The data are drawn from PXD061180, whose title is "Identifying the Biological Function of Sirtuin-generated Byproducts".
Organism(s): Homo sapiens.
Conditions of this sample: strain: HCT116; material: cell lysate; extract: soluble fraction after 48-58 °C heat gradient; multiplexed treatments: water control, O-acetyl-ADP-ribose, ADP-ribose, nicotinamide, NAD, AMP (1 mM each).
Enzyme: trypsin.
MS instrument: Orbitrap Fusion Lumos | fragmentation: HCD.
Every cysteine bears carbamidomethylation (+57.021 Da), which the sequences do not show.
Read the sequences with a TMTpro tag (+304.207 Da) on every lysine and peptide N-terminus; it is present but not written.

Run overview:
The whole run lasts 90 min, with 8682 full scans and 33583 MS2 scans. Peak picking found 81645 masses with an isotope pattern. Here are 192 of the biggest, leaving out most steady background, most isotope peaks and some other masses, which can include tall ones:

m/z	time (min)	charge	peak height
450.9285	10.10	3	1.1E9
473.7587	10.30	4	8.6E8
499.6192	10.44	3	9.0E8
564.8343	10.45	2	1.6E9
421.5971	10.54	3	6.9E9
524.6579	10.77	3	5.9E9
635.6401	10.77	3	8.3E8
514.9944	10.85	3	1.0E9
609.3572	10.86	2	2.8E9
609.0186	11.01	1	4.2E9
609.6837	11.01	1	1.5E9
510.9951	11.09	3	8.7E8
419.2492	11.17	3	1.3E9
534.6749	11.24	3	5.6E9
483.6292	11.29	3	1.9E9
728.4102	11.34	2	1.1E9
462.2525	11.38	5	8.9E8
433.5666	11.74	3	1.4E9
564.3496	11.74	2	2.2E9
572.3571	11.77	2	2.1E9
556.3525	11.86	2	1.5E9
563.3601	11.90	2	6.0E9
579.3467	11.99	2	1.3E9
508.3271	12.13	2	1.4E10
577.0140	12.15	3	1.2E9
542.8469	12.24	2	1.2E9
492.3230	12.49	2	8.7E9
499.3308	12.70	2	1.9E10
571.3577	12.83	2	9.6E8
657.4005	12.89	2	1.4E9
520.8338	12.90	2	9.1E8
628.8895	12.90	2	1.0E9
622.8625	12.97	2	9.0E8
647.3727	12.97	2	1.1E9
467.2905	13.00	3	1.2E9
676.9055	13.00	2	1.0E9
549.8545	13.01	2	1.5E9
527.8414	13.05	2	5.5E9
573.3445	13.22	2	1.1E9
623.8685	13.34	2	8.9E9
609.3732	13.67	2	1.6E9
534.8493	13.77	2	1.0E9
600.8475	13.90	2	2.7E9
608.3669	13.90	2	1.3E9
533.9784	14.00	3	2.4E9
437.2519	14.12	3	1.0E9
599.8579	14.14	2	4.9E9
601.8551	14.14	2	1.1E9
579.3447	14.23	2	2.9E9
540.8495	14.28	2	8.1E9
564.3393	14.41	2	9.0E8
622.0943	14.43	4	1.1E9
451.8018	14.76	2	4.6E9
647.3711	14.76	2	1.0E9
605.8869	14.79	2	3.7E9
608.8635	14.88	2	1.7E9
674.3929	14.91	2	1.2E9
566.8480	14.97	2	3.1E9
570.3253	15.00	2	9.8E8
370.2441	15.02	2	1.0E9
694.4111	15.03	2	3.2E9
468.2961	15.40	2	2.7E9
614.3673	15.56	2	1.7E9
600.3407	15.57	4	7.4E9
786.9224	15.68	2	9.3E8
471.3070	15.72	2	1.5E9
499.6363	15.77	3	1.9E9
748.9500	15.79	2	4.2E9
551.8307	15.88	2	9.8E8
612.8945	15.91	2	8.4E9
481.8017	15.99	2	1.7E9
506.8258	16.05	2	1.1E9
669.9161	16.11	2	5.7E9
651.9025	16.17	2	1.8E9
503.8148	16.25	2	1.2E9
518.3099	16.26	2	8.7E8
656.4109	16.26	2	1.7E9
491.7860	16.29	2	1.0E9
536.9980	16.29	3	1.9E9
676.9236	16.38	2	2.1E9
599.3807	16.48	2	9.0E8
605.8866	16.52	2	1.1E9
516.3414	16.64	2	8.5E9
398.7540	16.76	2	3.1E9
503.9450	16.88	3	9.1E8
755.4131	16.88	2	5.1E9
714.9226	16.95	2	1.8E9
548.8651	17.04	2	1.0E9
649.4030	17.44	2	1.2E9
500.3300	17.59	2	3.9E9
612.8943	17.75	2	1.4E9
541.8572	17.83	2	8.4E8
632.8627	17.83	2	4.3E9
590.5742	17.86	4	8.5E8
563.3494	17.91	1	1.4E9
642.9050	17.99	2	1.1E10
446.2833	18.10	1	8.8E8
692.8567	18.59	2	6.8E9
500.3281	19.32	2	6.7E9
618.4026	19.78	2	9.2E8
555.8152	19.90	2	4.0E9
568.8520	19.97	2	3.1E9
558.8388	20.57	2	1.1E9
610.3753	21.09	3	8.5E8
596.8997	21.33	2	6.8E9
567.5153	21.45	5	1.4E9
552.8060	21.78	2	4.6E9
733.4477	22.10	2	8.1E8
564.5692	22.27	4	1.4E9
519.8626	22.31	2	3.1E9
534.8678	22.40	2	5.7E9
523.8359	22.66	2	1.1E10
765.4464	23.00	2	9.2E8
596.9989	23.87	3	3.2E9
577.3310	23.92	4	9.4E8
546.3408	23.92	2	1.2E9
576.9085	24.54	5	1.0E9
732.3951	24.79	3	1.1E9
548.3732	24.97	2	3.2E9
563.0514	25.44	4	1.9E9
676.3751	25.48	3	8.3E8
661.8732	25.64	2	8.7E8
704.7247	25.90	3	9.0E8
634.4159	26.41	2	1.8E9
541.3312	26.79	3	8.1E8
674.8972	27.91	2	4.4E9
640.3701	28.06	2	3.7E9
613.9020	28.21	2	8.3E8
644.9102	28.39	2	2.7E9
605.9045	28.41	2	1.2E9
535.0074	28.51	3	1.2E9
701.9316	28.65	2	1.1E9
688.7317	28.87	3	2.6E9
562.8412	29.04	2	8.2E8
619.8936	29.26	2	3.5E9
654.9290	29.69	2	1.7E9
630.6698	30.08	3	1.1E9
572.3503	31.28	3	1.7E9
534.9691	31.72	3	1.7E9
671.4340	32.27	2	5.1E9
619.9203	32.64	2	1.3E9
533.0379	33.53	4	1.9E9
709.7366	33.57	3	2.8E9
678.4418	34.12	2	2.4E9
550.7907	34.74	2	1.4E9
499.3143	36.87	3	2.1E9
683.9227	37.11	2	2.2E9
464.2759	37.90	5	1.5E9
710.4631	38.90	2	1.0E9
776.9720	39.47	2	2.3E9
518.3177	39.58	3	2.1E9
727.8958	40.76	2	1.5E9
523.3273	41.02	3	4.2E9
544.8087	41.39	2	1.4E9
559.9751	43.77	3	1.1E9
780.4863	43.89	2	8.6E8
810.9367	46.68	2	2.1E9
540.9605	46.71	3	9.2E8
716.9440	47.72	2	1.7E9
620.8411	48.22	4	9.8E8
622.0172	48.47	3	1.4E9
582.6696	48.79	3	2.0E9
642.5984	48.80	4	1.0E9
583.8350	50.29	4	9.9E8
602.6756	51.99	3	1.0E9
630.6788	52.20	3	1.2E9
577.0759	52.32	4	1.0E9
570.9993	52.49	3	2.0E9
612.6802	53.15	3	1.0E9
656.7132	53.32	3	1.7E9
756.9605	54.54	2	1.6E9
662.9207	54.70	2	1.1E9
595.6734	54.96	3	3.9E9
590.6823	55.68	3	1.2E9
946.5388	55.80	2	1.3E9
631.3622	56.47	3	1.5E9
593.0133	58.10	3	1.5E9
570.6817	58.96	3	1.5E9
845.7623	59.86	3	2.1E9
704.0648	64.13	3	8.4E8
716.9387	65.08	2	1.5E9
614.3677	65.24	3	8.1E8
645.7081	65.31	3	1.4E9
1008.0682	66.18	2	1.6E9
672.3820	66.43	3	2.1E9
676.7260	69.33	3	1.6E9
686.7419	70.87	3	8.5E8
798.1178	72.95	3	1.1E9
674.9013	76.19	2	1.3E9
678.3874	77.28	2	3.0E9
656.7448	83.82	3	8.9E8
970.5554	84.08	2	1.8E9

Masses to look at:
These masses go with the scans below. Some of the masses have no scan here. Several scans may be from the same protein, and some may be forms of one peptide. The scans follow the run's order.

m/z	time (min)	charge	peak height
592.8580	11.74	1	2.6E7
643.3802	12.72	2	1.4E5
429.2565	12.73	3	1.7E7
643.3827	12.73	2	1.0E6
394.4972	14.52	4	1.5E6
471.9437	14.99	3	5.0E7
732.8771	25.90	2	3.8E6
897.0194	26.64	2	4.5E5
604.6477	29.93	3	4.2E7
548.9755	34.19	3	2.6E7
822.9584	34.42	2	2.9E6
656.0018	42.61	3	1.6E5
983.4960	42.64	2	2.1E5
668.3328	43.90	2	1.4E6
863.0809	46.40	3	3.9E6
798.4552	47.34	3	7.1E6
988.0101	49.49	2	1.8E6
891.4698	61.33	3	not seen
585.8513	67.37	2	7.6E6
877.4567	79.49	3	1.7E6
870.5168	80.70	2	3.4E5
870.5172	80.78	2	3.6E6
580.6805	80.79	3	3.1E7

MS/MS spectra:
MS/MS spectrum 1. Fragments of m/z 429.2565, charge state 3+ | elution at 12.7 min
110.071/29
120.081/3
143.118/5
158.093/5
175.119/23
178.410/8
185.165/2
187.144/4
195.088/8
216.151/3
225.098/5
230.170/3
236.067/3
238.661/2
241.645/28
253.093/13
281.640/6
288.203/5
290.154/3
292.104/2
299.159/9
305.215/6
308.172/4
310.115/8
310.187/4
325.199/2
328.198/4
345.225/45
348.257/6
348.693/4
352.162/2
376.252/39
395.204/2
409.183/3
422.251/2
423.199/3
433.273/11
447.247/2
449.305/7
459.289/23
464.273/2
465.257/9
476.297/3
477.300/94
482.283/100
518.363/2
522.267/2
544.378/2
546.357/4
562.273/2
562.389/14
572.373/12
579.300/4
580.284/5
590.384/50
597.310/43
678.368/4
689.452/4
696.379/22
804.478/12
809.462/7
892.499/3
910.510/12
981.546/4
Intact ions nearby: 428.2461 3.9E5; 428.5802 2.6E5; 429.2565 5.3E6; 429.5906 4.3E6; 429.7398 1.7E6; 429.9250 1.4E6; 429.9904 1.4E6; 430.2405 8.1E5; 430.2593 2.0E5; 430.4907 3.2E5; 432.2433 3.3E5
Labelled peaks: 110.071 immonium H, 158.093 y1-NH3+, 175.119 y1+, 195.088 int(HG), 225.098 int(DH-CO), 241.645 y4++, 253.093 int(DH), 288.203 y2+, 290.154 y5-H2O++, 299.159 y5++, 305.215 cleaved tag, 308.172 int(HGI), 310.115 int(DHG), 328.198 y3-NH3+, 345.225 y3+, 348.257 a1+, 348.693 y6++, 352.162 int(VDH), 376.252 b1+, 409.183 int(VDHG), 423.199 int(DHGI), 447.247 y8-NH3++, 449.305 a2+, 459.289 b2-H2O+, 464.273 y4-H2O+, 465.257 y4-NH3+, 477.300 b2+, 482.283 y4+, 562.389 a3+, 572.373 b3-H2O+, 579.300 y5-H2O+, 580.284 y5-NH3+, 590.384 b3+, 597.310 y5+, 678.368 y6-H2O+, 689.452 b4+, 696.379 y6+, 804.478 b5+, 809.462 y7+, 892.499 y8-H2O+, 910.510 y8+
Leading candidate: ATLVDHGIR, probability 99%
From: Acetyl-CoA carboxylase 1 (ACACA, Q13085)

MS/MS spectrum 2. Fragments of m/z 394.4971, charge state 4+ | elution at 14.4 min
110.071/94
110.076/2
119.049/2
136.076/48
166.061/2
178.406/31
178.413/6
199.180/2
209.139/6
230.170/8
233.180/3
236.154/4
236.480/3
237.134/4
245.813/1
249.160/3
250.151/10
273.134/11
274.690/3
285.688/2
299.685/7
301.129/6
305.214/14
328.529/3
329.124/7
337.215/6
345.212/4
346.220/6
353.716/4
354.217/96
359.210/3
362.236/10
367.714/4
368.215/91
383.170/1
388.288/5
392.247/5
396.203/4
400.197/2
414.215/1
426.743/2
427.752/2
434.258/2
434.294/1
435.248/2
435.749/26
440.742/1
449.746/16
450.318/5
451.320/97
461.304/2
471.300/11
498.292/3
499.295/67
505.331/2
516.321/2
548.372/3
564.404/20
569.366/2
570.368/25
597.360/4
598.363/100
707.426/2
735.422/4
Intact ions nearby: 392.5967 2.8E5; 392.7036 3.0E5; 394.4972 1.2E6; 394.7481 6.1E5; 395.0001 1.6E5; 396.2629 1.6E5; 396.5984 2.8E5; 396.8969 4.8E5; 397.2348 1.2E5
Labelled peaks: 110.071 immonium H, 136.076 immonium Y, 209.139 int(HV-CO), 237.134 int(HV), 245.813 b4+++, 250.151 b2++, 273.134 int(HY-CO), 299.685 b3++, 301.129 int(HY), 305.214 cleaved tag, 359.210 b4-H2O++, 362.236 b1+, 368.215 b4++, 400.197 int(VHY), 414.215 int(HYL), 434.294 y1-NH3+, 440.742 b5-H2O++, 449.746 b5++, 451.320 y1+, 471.300 a2+, 499.295 b2+, 564.404 y2+, 570.368 a3+, 598.363 b3+, 707.426 a4+, 735.422 b4+
Leading candidate: GHVHYLIK, probability 99%
From: Chromodomain-helicase-DNA-binding protein 4 (CHD4, Q14839)

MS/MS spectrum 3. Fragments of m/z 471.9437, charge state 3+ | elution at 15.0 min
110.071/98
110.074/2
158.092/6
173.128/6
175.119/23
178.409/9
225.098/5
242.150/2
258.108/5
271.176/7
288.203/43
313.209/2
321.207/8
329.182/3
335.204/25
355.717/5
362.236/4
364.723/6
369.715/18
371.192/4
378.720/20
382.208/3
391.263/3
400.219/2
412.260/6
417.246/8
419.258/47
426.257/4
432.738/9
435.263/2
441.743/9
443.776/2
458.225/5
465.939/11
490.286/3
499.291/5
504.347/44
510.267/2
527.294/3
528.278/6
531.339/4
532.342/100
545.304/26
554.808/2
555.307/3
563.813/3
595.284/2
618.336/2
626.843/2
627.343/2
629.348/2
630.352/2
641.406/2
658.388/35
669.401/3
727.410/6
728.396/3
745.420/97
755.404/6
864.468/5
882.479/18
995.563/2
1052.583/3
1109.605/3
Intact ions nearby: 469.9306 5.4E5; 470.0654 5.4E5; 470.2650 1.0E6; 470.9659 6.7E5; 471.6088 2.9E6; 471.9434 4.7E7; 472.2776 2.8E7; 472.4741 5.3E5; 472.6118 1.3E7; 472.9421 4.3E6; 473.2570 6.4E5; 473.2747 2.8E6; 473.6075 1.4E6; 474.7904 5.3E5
Labelled peaks: 110.071 immonium H, 158.092 y1-NH3+, 175.119 y1+, 225.098 int(HS), 242.150 int(LQ), 258.108 int(QE), 271.176 y2-NH3+, 288.203 y2+, 329.182 int(SLQ), 335.204 b4++, 362.236 b1+, 369.715 b5-H2O++, 371.192 int(LQE), 378.720 b5++, 391.263 a2+, 400.219 y3-NH3+, 417.246 y3+, 419.258 b2+, 426.257 b6-H2O++, 432.738 y7-H2O++, 435.263 b6++, 441.743 y7++, 458.225 int(SLQE), 465.939 parent-H2O+++, 490.286 b7-H2O++, 499.291 b7++, 504.347 a3+, 527.294 y4-H2O+, 528.278 y4-NH3+, 532.342 b3+, 545.304 y4+, 554.808 b8-H2O++, 555.307 b8-H2O++ 13C, 563.813 b8++, 641.406 a4+, 658.388 y5+, 669.401 b4+, 727.410 y6-H2O+, 728.396 y6-NH3+, 745.420 y6+, 864.468 y7-H2O+, 882.479 y7+, 995.563 y8+, 1052.583 y9+
Leading candidate: GGLHSLQEIR, probability 99%
From: MHC class I polypeptide-related sequence B (MICB, Q29980)

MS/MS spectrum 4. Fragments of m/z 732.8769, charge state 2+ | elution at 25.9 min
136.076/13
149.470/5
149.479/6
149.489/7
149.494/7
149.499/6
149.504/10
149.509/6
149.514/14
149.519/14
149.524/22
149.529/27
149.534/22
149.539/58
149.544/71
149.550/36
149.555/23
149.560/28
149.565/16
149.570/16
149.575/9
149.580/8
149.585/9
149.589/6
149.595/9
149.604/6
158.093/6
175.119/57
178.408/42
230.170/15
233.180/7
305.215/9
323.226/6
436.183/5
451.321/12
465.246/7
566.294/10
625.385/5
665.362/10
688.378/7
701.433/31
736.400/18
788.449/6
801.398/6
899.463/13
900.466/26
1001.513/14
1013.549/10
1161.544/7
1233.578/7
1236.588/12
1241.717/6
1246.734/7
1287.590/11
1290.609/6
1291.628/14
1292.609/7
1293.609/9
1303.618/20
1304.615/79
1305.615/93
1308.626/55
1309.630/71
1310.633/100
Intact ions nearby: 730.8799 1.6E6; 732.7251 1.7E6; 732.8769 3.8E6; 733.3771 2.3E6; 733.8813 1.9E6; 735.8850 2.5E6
Labelled peaks: 136.076 immonium Y, 158.093 y1-NH3+, 175.119 y1+, 305.215 cleaved tag, 436.183 y3-NH3+, 465.246 b1+, 566.294 b2+, 665.362 b3+, 736.400 b4+, 899.463 b5+
Leading candidate: CTVAYLYDR, probability 90%
From: DNA replication complex GINS protein PSF1 (GINS1, Q14691)

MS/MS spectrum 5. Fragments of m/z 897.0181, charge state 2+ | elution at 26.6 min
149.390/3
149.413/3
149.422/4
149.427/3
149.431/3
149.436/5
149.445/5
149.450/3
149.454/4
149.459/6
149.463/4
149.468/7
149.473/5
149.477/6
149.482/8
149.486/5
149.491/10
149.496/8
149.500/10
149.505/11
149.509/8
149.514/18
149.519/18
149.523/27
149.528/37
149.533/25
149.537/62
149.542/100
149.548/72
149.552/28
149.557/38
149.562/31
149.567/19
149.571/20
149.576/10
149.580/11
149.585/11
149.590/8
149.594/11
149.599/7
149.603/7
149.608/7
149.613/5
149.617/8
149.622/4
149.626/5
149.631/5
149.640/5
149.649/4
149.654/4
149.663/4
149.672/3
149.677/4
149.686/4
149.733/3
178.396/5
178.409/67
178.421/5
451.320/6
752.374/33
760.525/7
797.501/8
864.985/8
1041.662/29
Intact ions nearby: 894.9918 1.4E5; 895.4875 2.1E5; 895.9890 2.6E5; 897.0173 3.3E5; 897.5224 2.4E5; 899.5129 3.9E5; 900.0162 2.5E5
Labelled peaks: 451.320 y1+, 752.374 b5+, 760.525 y4+, 1041.662 y7+
Leading candidate: TSSGDPPSPLVK, probability 90%
From: Cell division cycle-associated protein 3 (CDCA3, Q99618)

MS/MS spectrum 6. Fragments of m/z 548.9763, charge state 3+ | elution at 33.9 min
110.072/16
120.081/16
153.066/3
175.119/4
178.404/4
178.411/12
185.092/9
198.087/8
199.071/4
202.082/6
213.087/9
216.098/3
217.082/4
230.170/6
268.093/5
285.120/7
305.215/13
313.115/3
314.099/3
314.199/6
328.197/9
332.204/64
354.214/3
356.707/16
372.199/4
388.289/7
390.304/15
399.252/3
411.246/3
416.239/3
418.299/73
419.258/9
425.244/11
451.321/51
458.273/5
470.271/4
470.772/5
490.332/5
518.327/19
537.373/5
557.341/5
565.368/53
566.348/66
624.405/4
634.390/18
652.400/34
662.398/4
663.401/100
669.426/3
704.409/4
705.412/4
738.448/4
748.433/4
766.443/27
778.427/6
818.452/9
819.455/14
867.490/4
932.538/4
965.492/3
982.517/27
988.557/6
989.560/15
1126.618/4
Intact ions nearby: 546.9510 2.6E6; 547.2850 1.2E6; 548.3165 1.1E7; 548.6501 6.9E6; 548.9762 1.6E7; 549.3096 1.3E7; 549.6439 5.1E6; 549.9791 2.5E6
Labelled peaks: 120.081 immonium F, 185.092 int(DP-CO), 198.087 int(NT-H2O), 199.071 int(TD-H2O), 202.082 int(SN), 213.087 int(DP), 216.098 int(NT), 217.082 int(TD), 305.215 cleaved tag, 332.204 y3++, 390.304 a1+, 418.299 b1+, 451.321 y1+, 537.373 a2+, 565.368 b2+, 566.348 y2+, 624.405 a3+, 634.390 b3-H2O+, 652.400 b3+, 663.401 y3+, 738.448 a4+, 748.433 b4-H2O+, 766.443 b4+, 778.427 y4+, 867.490 b5+, 965.492 b6-NH3+, 982.517 b6+
Leading candidate: IFSNTDPDK, probability 99%
From: Endoribonuclease LACTB2 (LACTB2, Q53H82)
Probable co-eluting peptide: NVHGINFVSPVR [z=3] - 175.119 y1+, 458.273 y4+, 518.327 b2+, 557.341 y5+, 704.409 y6+, 818.452 y7+, 988.557 y9+

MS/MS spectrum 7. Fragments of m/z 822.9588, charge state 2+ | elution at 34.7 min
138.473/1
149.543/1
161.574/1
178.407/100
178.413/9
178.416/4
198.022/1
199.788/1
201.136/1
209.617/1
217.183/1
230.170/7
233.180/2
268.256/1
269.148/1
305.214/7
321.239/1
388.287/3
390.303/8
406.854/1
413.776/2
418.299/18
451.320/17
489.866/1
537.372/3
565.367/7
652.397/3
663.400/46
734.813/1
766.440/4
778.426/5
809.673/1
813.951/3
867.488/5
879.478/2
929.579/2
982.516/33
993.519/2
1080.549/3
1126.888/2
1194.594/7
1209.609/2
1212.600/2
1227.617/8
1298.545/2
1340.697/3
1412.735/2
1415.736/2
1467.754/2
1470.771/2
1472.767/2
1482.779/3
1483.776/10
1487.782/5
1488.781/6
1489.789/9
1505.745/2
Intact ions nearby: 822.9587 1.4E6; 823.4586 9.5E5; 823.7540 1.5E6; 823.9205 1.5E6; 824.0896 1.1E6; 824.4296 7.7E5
Same neutral mass as scan 6, at another charge. The peaks in common include scan 6's b2+, b3+, b4+, b5+, b6+, y1+, y3+ and y4+.
Labelled peaks: 305.214 cleaved tag, 390.303 a1+, 418.299 b1+, 451.320 y1+, 537.372 a2+, 565.367 b2+, 652.397 b3+, 663.400 y3+, 766.440 b4+, 778.426 y4+, 813.951 parent-H2O++, 867.488 b5+, 879.478 y5+, 982.516 b6+, 993.519 y6+, 1080.549 y7+, 1194.594 b8+, 1209.609 y8-H2O+, 1227.617 y8+
Leading candidate: IFSNTDPDK, probability 99%
From: Endoribonuclease LACTB2 (LACTB2, Q53H82)

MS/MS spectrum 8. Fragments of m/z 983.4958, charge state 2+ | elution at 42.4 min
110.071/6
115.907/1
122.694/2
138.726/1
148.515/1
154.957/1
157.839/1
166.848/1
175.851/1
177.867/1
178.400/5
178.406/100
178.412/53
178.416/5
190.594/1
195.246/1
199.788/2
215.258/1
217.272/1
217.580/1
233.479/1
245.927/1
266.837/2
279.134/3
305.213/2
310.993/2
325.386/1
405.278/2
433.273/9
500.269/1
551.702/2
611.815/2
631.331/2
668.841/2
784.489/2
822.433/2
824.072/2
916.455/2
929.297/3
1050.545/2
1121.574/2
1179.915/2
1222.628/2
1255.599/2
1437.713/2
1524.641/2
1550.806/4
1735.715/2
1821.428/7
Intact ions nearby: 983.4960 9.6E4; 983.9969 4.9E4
Labelled peaks: 110.071 immonium H, 279.134 y2+, 305.213 cleaved tag, 405.278 a1+, 433.273 b1+, 822.433 b4+, 916.455 y9+, 1050.545 b6+, 1121.574 b7+, 1222.628 b8+, 1437.713 b11+, 1550.806 b12+
Leading candidate: QPEYLDATGGTLHPY, probability 90%
From: Chromodomain-helicase-DNA-binding protein 4 (CHD4, Q14839)

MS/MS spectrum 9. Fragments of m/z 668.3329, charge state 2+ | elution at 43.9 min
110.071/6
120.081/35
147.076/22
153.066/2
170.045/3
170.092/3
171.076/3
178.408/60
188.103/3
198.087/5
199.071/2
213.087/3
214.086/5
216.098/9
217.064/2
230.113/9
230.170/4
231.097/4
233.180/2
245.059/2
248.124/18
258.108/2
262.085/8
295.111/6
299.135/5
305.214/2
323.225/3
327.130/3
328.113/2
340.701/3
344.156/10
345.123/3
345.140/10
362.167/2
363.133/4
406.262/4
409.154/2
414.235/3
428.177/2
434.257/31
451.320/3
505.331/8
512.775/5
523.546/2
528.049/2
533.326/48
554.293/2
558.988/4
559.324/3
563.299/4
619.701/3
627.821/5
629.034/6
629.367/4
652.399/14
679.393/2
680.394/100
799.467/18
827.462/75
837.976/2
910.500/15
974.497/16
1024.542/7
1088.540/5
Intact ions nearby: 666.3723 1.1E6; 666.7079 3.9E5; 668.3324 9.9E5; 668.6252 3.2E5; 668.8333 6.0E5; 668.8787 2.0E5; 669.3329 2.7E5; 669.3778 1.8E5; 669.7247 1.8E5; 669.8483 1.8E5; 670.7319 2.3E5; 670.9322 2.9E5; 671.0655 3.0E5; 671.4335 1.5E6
Labelled peaks: 120.081 immonium F, 147.076 y1+, 188.103 int(NT-CO), 198.087 int(NT-H2O), 216.098 int(NT), 230.113 y2-H2O+, 231.097 y2-NH3+, 248.124 y2+, 262.085 int(M(ox)N), 295.111 int(FM(ox)), 305.214 cleaved tag, 344.156 y3-H2O+, 345.123 int(M(ox)NT-H2O), 345.140 y3-NH3+, 362.167 y3+, 363.133 int(M(ox)NT), 406.262 a1+, 409.154 int(FM(ox)N), 434.257 b1+, 505.331 a2+, 533.326 b2+, 652.399 a3+, 680.394 b3+, 799.467 a4+, 827.462 b4+, 910.500 b5-CH4SO+, 974.497 b5+, 1024.542 b6-CH4SO+, 1088.540 b6+
Leading candidate: EVFFM(ox)NTQ, probability 99%
From: Acetyl-CoA carboxylase 1 (ACACA, Q13085)

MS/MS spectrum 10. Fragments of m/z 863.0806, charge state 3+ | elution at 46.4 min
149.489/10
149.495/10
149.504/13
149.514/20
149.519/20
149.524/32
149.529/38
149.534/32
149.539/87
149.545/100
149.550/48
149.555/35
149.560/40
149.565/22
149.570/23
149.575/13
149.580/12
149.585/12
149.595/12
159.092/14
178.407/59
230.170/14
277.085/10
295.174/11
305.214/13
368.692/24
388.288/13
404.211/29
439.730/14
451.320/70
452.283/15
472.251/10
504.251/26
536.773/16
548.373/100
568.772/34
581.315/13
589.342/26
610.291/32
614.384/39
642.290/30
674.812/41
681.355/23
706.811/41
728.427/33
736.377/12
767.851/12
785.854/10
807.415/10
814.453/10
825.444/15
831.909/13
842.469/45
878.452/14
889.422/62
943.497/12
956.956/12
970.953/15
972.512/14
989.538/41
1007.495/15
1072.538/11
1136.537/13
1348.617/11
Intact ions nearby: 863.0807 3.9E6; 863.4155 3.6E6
Labelled peaks: 159.092 immonium W, 295.174 b2++, 305.214 cleaved tag, 368.692 b3++, 404.211 b4++, 439.730 b5++, 451.320 y1+, 452.283 b1+, 504.251 b6++, 568.772 b7++, 589.342 b2+, 614.384 y2+, 642.290 b8++, 706.811 b9++, 728.427 y3+, 736.377 b3+, 807.415 b4+, 814.453 b5-CH4SO+, 825.444 y4-NH3+, 842.469 y4+, 878.452 b5+, 943.497 b6-CH4SO+, 972.512 y5-NH3+, 989.538 y5+, 1007.495 b6+, 1072.538 b7-CH4SO+, 1136.537 b7+, 1348.617 b9-CH4SO+
Leading candidate: FHM(ox)AAEEM(ox)EWFNNYK, probability 99%
From: DNA replication complex GINS protein PSF1 (GINS1, Q14691)

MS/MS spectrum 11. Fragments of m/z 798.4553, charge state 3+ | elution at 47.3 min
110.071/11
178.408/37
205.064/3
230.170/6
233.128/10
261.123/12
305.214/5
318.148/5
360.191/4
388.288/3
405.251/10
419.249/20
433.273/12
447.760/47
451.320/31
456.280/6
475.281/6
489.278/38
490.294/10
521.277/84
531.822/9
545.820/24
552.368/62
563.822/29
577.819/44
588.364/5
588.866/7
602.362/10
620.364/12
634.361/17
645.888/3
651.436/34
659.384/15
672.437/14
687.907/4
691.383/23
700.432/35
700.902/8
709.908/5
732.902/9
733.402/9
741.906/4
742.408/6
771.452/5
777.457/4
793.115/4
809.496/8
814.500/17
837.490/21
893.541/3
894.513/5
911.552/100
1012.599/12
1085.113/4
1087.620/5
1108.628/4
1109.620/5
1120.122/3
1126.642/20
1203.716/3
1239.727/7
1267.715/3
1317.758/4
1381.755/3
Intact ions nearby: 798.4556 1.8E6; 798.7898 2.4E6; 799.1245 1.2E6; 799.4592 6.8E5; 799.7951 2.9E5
Labelled peaks: 110.071 immonium H, 205.064 int(GM(ox)), 233.128 int(PY-CO), 261.123 int(PY), 305.214 cleaved tag, 318.148 int(GM(ox)L), 360.191 int(PYV), 419.249 b5++, 433.273 b1+, 447.760 b6++, 451.320 y1+, 456.280 y5++, 490.294 b2+, 521.277 b7++, 552.368 y2+, 563.822 y7++, 577.819 b8++, 620.364 y8++, 634.361 b9++, 651.436 y3+, 672.437 a4+, 691.383 b10++, 700.432 b4+, 732.902 b11-H2O++, 733.402 b11-H2O++ 13C, 741.906 b11++, 742.408 b11++ 13C, 809.496 a5+, 814.500 y4+, 837.490 b5+, 893.541 y5-H2O+, 894.513 b6+, 911.552 y5+, 1012.599 y6+, 1108.628 y7-H2O+, 1109.620 y7-NH3+, 1126.642 y7+, 1203.716 b9-CH4SO+, 1239.727 y8+, 1267.715 b9+, 1317.758 b10-CH4SO+, 1381.755 b10+
Leading candidate: QGPLHGM(ox)LINTPYVTK, probability 99%
From: Acetyl-CoA carboxylase 1 (ACACA, Q13085)

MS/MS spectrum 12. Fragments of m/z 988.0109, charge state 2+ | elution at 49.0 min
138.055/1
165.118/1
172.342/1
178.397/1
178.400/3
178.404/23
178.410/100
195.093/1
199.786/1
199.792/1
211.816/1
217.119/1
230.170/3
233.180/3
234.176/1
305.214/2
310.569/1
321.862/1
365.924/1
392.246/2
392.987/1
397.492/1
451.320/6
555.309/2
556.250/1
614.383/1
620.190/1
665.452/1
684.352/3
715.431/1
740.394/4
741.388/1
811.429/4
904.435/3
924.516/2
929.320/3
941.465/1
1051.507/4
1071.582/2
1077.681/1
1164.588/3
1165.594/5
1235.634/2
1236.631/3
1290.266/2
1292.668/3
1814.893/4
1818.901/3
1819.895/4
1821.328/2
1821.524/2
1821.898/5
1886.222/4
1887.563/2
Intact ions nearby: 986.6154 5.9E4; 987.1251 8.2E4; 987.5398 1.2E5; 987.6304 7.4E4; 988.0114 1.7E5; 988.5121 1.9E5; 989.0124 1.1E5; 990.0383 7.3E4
Labelled peaks: 305.214 cleaved tag, 392.246 b1+, 451.320 y1+, 555.309 b2+, 684.352 b3+, 740.394 y3+, 811.429 y4+, 904.435 b5+, 924.516 y5+, 1051.507 b6+, 1071.582 y6+, 1164.588 b7+, 1235.634 b8+, 1236.631 b8+ 13C
Leading candidate: SYEGYFLACEK, probability 99%
From: Interleukin-18 (IL18, Q14116)

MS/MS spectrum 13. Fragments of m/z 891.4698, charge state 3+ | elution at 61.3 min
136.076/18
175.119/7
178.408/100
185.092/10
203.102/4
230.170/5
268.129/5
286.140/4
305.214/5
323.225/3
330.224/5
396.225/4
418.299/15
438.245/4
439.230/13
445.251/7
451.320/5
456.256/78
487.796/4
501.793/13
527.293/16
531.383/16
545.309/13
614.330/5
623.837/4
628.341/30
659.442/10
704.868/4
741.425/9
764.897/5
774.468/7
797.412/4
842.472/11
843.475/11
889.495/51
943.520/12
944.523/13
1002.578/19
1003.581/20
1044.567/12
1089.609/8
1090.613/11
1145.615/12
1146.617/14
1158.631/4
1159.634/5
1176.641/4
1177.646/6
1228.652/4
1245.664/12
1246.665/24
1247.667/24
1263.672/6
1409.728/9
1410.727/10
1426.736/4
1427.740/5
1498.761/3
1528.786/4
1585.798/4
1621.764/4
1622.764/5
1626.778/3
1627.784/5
Labelled peaks: 136.076 immonium Y, 175.119 y1+, 185.092 int(PS), 203.102 int(TT), 305.214 cleaved tag, 418.299 b1+, 438.245 y4-H2O+, 439.230 y4-NH3+, 456.256 y4+, 527.293 y5+, 531.383 b2+, 623.837 y12++, 628.341 y6+, 659.442 b3+, 741.425 y7+, 774.468 b4+, 842.472 y8+, 843.475 y8+ 13C, 889.495 b5+, 943.520 y9+, 944.523 y9+ 13C, 1002.578 b6+, 1003.581 b6+ 13C, 1044.567 y10+, 1089.609 b7+, 1145.615 y11+, 1146.617 y11+ 13C, 1158.631 b8-H2O+, 1159.634 b8-H2O+ 13C, 1176.641 b8+, 1177.646 b8+ 13C, 1228.652 y12-H2O+, 1245.664 b9-H2O+, 1246.665 y12+, 1247.667 y12+ 13C, 1263.672 b9+, 1409.728 y13+, 1410.727 y13+ 13C, 1426.736 b10+, 1427.740 b10+ 13C
Leading candidate: LLQDDISSSYTTTTTITAPPSR, probability 99%
From: Stearoyl-CoA desaturase (SCD, O00767)

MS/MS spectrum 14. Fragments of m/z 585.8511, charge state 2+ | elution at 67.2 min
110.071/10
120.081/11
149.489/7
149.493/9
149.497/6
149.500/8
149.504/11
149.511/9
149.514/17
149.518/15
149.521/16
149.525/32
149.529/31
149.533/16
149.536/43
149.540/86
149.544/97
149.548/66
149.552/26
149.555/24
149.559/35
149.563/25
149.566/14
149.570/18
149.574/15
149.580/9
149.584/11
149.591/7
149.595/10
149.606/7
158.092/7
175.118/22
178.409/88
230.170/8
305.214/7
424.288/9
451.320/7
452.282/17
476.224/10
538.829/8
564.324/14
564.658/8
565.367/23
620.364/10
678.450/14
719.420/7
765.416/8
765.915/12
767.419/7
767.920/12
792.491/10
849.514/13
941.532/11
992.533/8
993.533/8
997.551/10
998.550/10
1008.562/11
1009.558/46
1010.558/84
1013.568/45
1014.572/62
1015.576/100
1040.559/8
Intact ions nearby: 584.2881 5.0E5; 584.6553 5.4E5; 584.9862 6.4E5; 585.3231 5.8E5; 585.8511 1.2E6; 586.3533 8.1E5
Labelled peaks: 120.081 immonium F, 158.092 y1-NH3+, 175.118 y1+, 305.214 cleaved tag, 424.288 a1+, 452.282 b1+, 476.224 y4-NH3+, 565.367 b2+, 678.450 b3+, 719.420 y6+, 792.491 b4+, 849.514 b5+
Leading candidate: FLLNGFR, probability 90%
From: RAF proto-oncogene serine/threonine-protein kinase (RAF1, P04049)

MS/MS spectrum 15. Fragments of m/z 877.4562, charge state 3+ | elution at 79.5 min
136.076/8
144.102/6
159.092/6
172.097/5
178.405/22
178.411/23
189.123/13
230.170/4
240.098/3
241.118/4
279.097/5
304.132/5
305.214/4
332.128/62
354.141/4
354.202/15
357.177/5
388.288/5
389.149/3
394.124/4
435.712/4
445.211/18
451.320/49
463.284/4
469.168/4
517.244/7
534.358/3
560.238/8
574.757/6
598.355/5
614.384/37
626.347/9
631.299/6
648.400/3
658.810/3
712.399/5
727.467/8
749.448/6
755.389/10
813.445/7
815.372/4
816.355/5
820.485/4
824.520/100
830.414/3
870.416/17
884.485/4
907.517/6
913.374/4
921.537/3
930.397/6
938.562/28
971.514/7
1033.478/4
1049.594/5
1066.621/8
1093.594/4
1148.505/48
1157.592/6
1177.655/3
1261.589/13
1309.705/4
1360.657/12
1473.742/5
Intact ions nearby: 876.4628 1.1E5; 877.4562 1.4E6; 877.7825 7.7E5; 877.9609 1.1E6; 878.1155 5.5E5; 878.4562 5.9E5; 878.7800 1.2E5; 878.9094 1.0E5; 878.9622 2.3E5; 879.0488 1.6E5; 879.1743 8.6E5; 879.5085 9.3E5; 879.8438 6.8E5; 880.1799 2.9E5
Labelled peaks: 136.076 immonium Y, 159.092 immonium W, 305.214 cleaved tag, 394.124 int(DYD), 451.320 y1+, 463.284 b2+, 534.358 y2-CH4SO+, 598.355 y2+, 626.347 b3+, 648.400 y3-CH4SO+, 712.399 y3+, 749.448 y4-CH4SO+, 755.389 b4+, 813.445 y4+, 820.485 y5-CH4SO+, 870.416 b5+, 884.485 y5+, 907.517 y6-CH4SO+, 971.514 y6+, 1033.478 b6+, 1093.594 y7-CH4SO+, 1148.505 b7+, 1157.592 y7+, 1261.589 b8+, 1360.657 b9+, 1473.742 b10+
Leading candidate: SAYEDYDIVIWSATNM(ox)K, probability 90%
From: Ubiquitin-like domain-containing CTD phosphatase 1 (UBLCP1, Q8WVY7)

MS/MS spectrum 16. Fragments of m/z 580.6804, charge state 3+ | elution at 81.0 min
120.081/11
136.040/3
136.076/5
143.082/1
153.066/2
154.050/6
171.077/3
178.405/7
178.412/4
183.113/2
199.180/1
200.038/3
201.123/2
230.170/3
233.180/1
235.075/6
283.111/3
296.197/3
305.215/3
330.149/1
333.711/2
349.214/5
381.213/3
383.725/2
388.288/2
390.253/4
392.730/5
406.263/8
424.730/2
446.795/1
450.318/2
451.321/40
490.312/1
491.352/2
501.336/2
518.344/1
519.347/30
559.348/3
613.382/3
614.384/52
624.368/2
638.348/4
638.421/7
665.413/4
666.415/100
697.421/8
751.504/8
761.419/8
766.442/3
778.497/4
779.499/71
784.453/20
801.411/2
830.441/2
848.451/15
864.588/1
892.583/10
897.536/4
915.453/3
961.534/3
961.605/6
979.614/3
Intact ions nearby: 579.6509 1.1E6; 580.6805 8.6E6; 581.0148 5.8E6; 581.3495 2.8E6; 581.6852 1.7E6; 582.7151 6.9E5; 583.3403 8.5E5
Labelled peaks: 120.081 immonium F, 136.076 immonium Y, 183.113 int(IS-H2O), 201.123 int(IS), 235.075 int(SM(ox)), 305.215 cleaved tag, 349.214 y3-CH4SO++, 381.213 y3++, 392.730 y4-CH4SO++, 406.263 b1+, 424.730 y4++, 451.321 y1+, 491.352 a2+, 501.336 b2-H2O+, 519.347 b2+, 559.348 parent-CH4SO+++, 614.384 y2+, 638.421 a3+, 666.415 b3+, 697.421 y3-CH4SO+, 751.504 a4+, 761.419 y3+, 779.499 b4+, 784.453 y4-CH4SO+, 830.441 y4-H2O+, 848.451 y4+, 864.588 a5+, 892.583 b5+, 897.536 y5-CH4SO+, 961.534 y5+, 961.605 b6-H2O+, 979.614 b6+
Leading candidate: TIFIISM(ox)YK, probability 99%
From: Interleukin-18 (IL18, Q14116)

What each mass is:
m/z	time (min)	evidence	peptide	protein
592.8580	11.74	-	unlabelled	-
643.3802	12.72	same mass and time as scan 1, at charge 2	ATLVDHGIR	ACACA
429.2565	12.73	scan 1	ATLVDHGIR	ACACA
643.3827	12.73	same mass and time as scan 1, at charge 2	ATLVDHGIR	ACACA
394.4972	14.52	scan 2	GHVHYLIK	CHD4
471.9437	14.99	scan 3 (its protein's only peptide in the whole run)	GGLHSLQEIR	MICB (rests on one peptide)
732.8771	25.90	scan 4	CTVAYLYDR	GINS1
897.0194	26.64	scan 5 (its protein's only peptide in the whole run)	TSSGDPPSPLVK	CDCA3 (rests on one peptide)
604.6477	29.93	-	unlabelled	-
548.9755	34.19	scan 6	IFSNTDPDK	LACTB2
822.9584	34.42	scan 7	IFSNTDPDK	LACTB2
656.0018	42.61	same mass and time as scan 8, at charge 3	QPEYLDATGGTLHPY	CHD4
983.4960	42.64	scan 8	QPEYLDATGGTLHPY	CHD4
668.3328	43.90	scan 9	EVFFM(ox)NTQ	ACACA
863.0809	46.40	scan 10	FHM(ox)AAEEM(ox)EWFNNYK	GINS1
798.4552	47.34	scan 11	QGPLHGM(ox)LINTPYVTK	ACACA
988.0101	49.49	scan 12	SYEGYFLACEK	IL18
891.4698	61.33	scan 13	LLQDDISSSYTTTTTITAPPSR	SCD
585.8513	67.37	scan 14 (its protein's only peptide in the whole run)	FLLNGFR	RAF1 (rests on one peptide)
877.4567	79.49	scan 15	SAYEDYDIVIWSATNM(ox)K	UBLCP1
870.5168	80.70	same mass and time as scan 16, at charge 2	TIFIISM(ox)YK	IL18
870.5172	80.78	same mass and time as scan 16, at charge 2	TIFIISM(ox)YK	IL18
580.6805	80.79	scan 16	TIFIISM(ox)YK	IL18

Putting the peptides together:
- Scans 1, 9 and 11: 3 peptides of Acetyl-CoA carboxylase 1 (ACACA, Q13085). These scans cover residues 959-966, 1317-1325 and 1565-1580 of its 2346 residues.
- Scans 2 and 8: 2 peptides of Chromodomain-helicase-DNA-binding protein 4 (CHD4, Q14839). These scans cover residues 636-643 and 715-729 of its 1912 residues.
- Scans 4 and 10: 2 peptides of DNA replication complex GINS protein PSF1 (GINS1, Q14691). These scans cover residues 75-83 and 104-118 of its 196 residues.
- Scans 12 and 16: 2 peptides of Interleukin-18 (IL18, Q14116). These scans cover residues 81-89 and 155-165 of its 193 residues.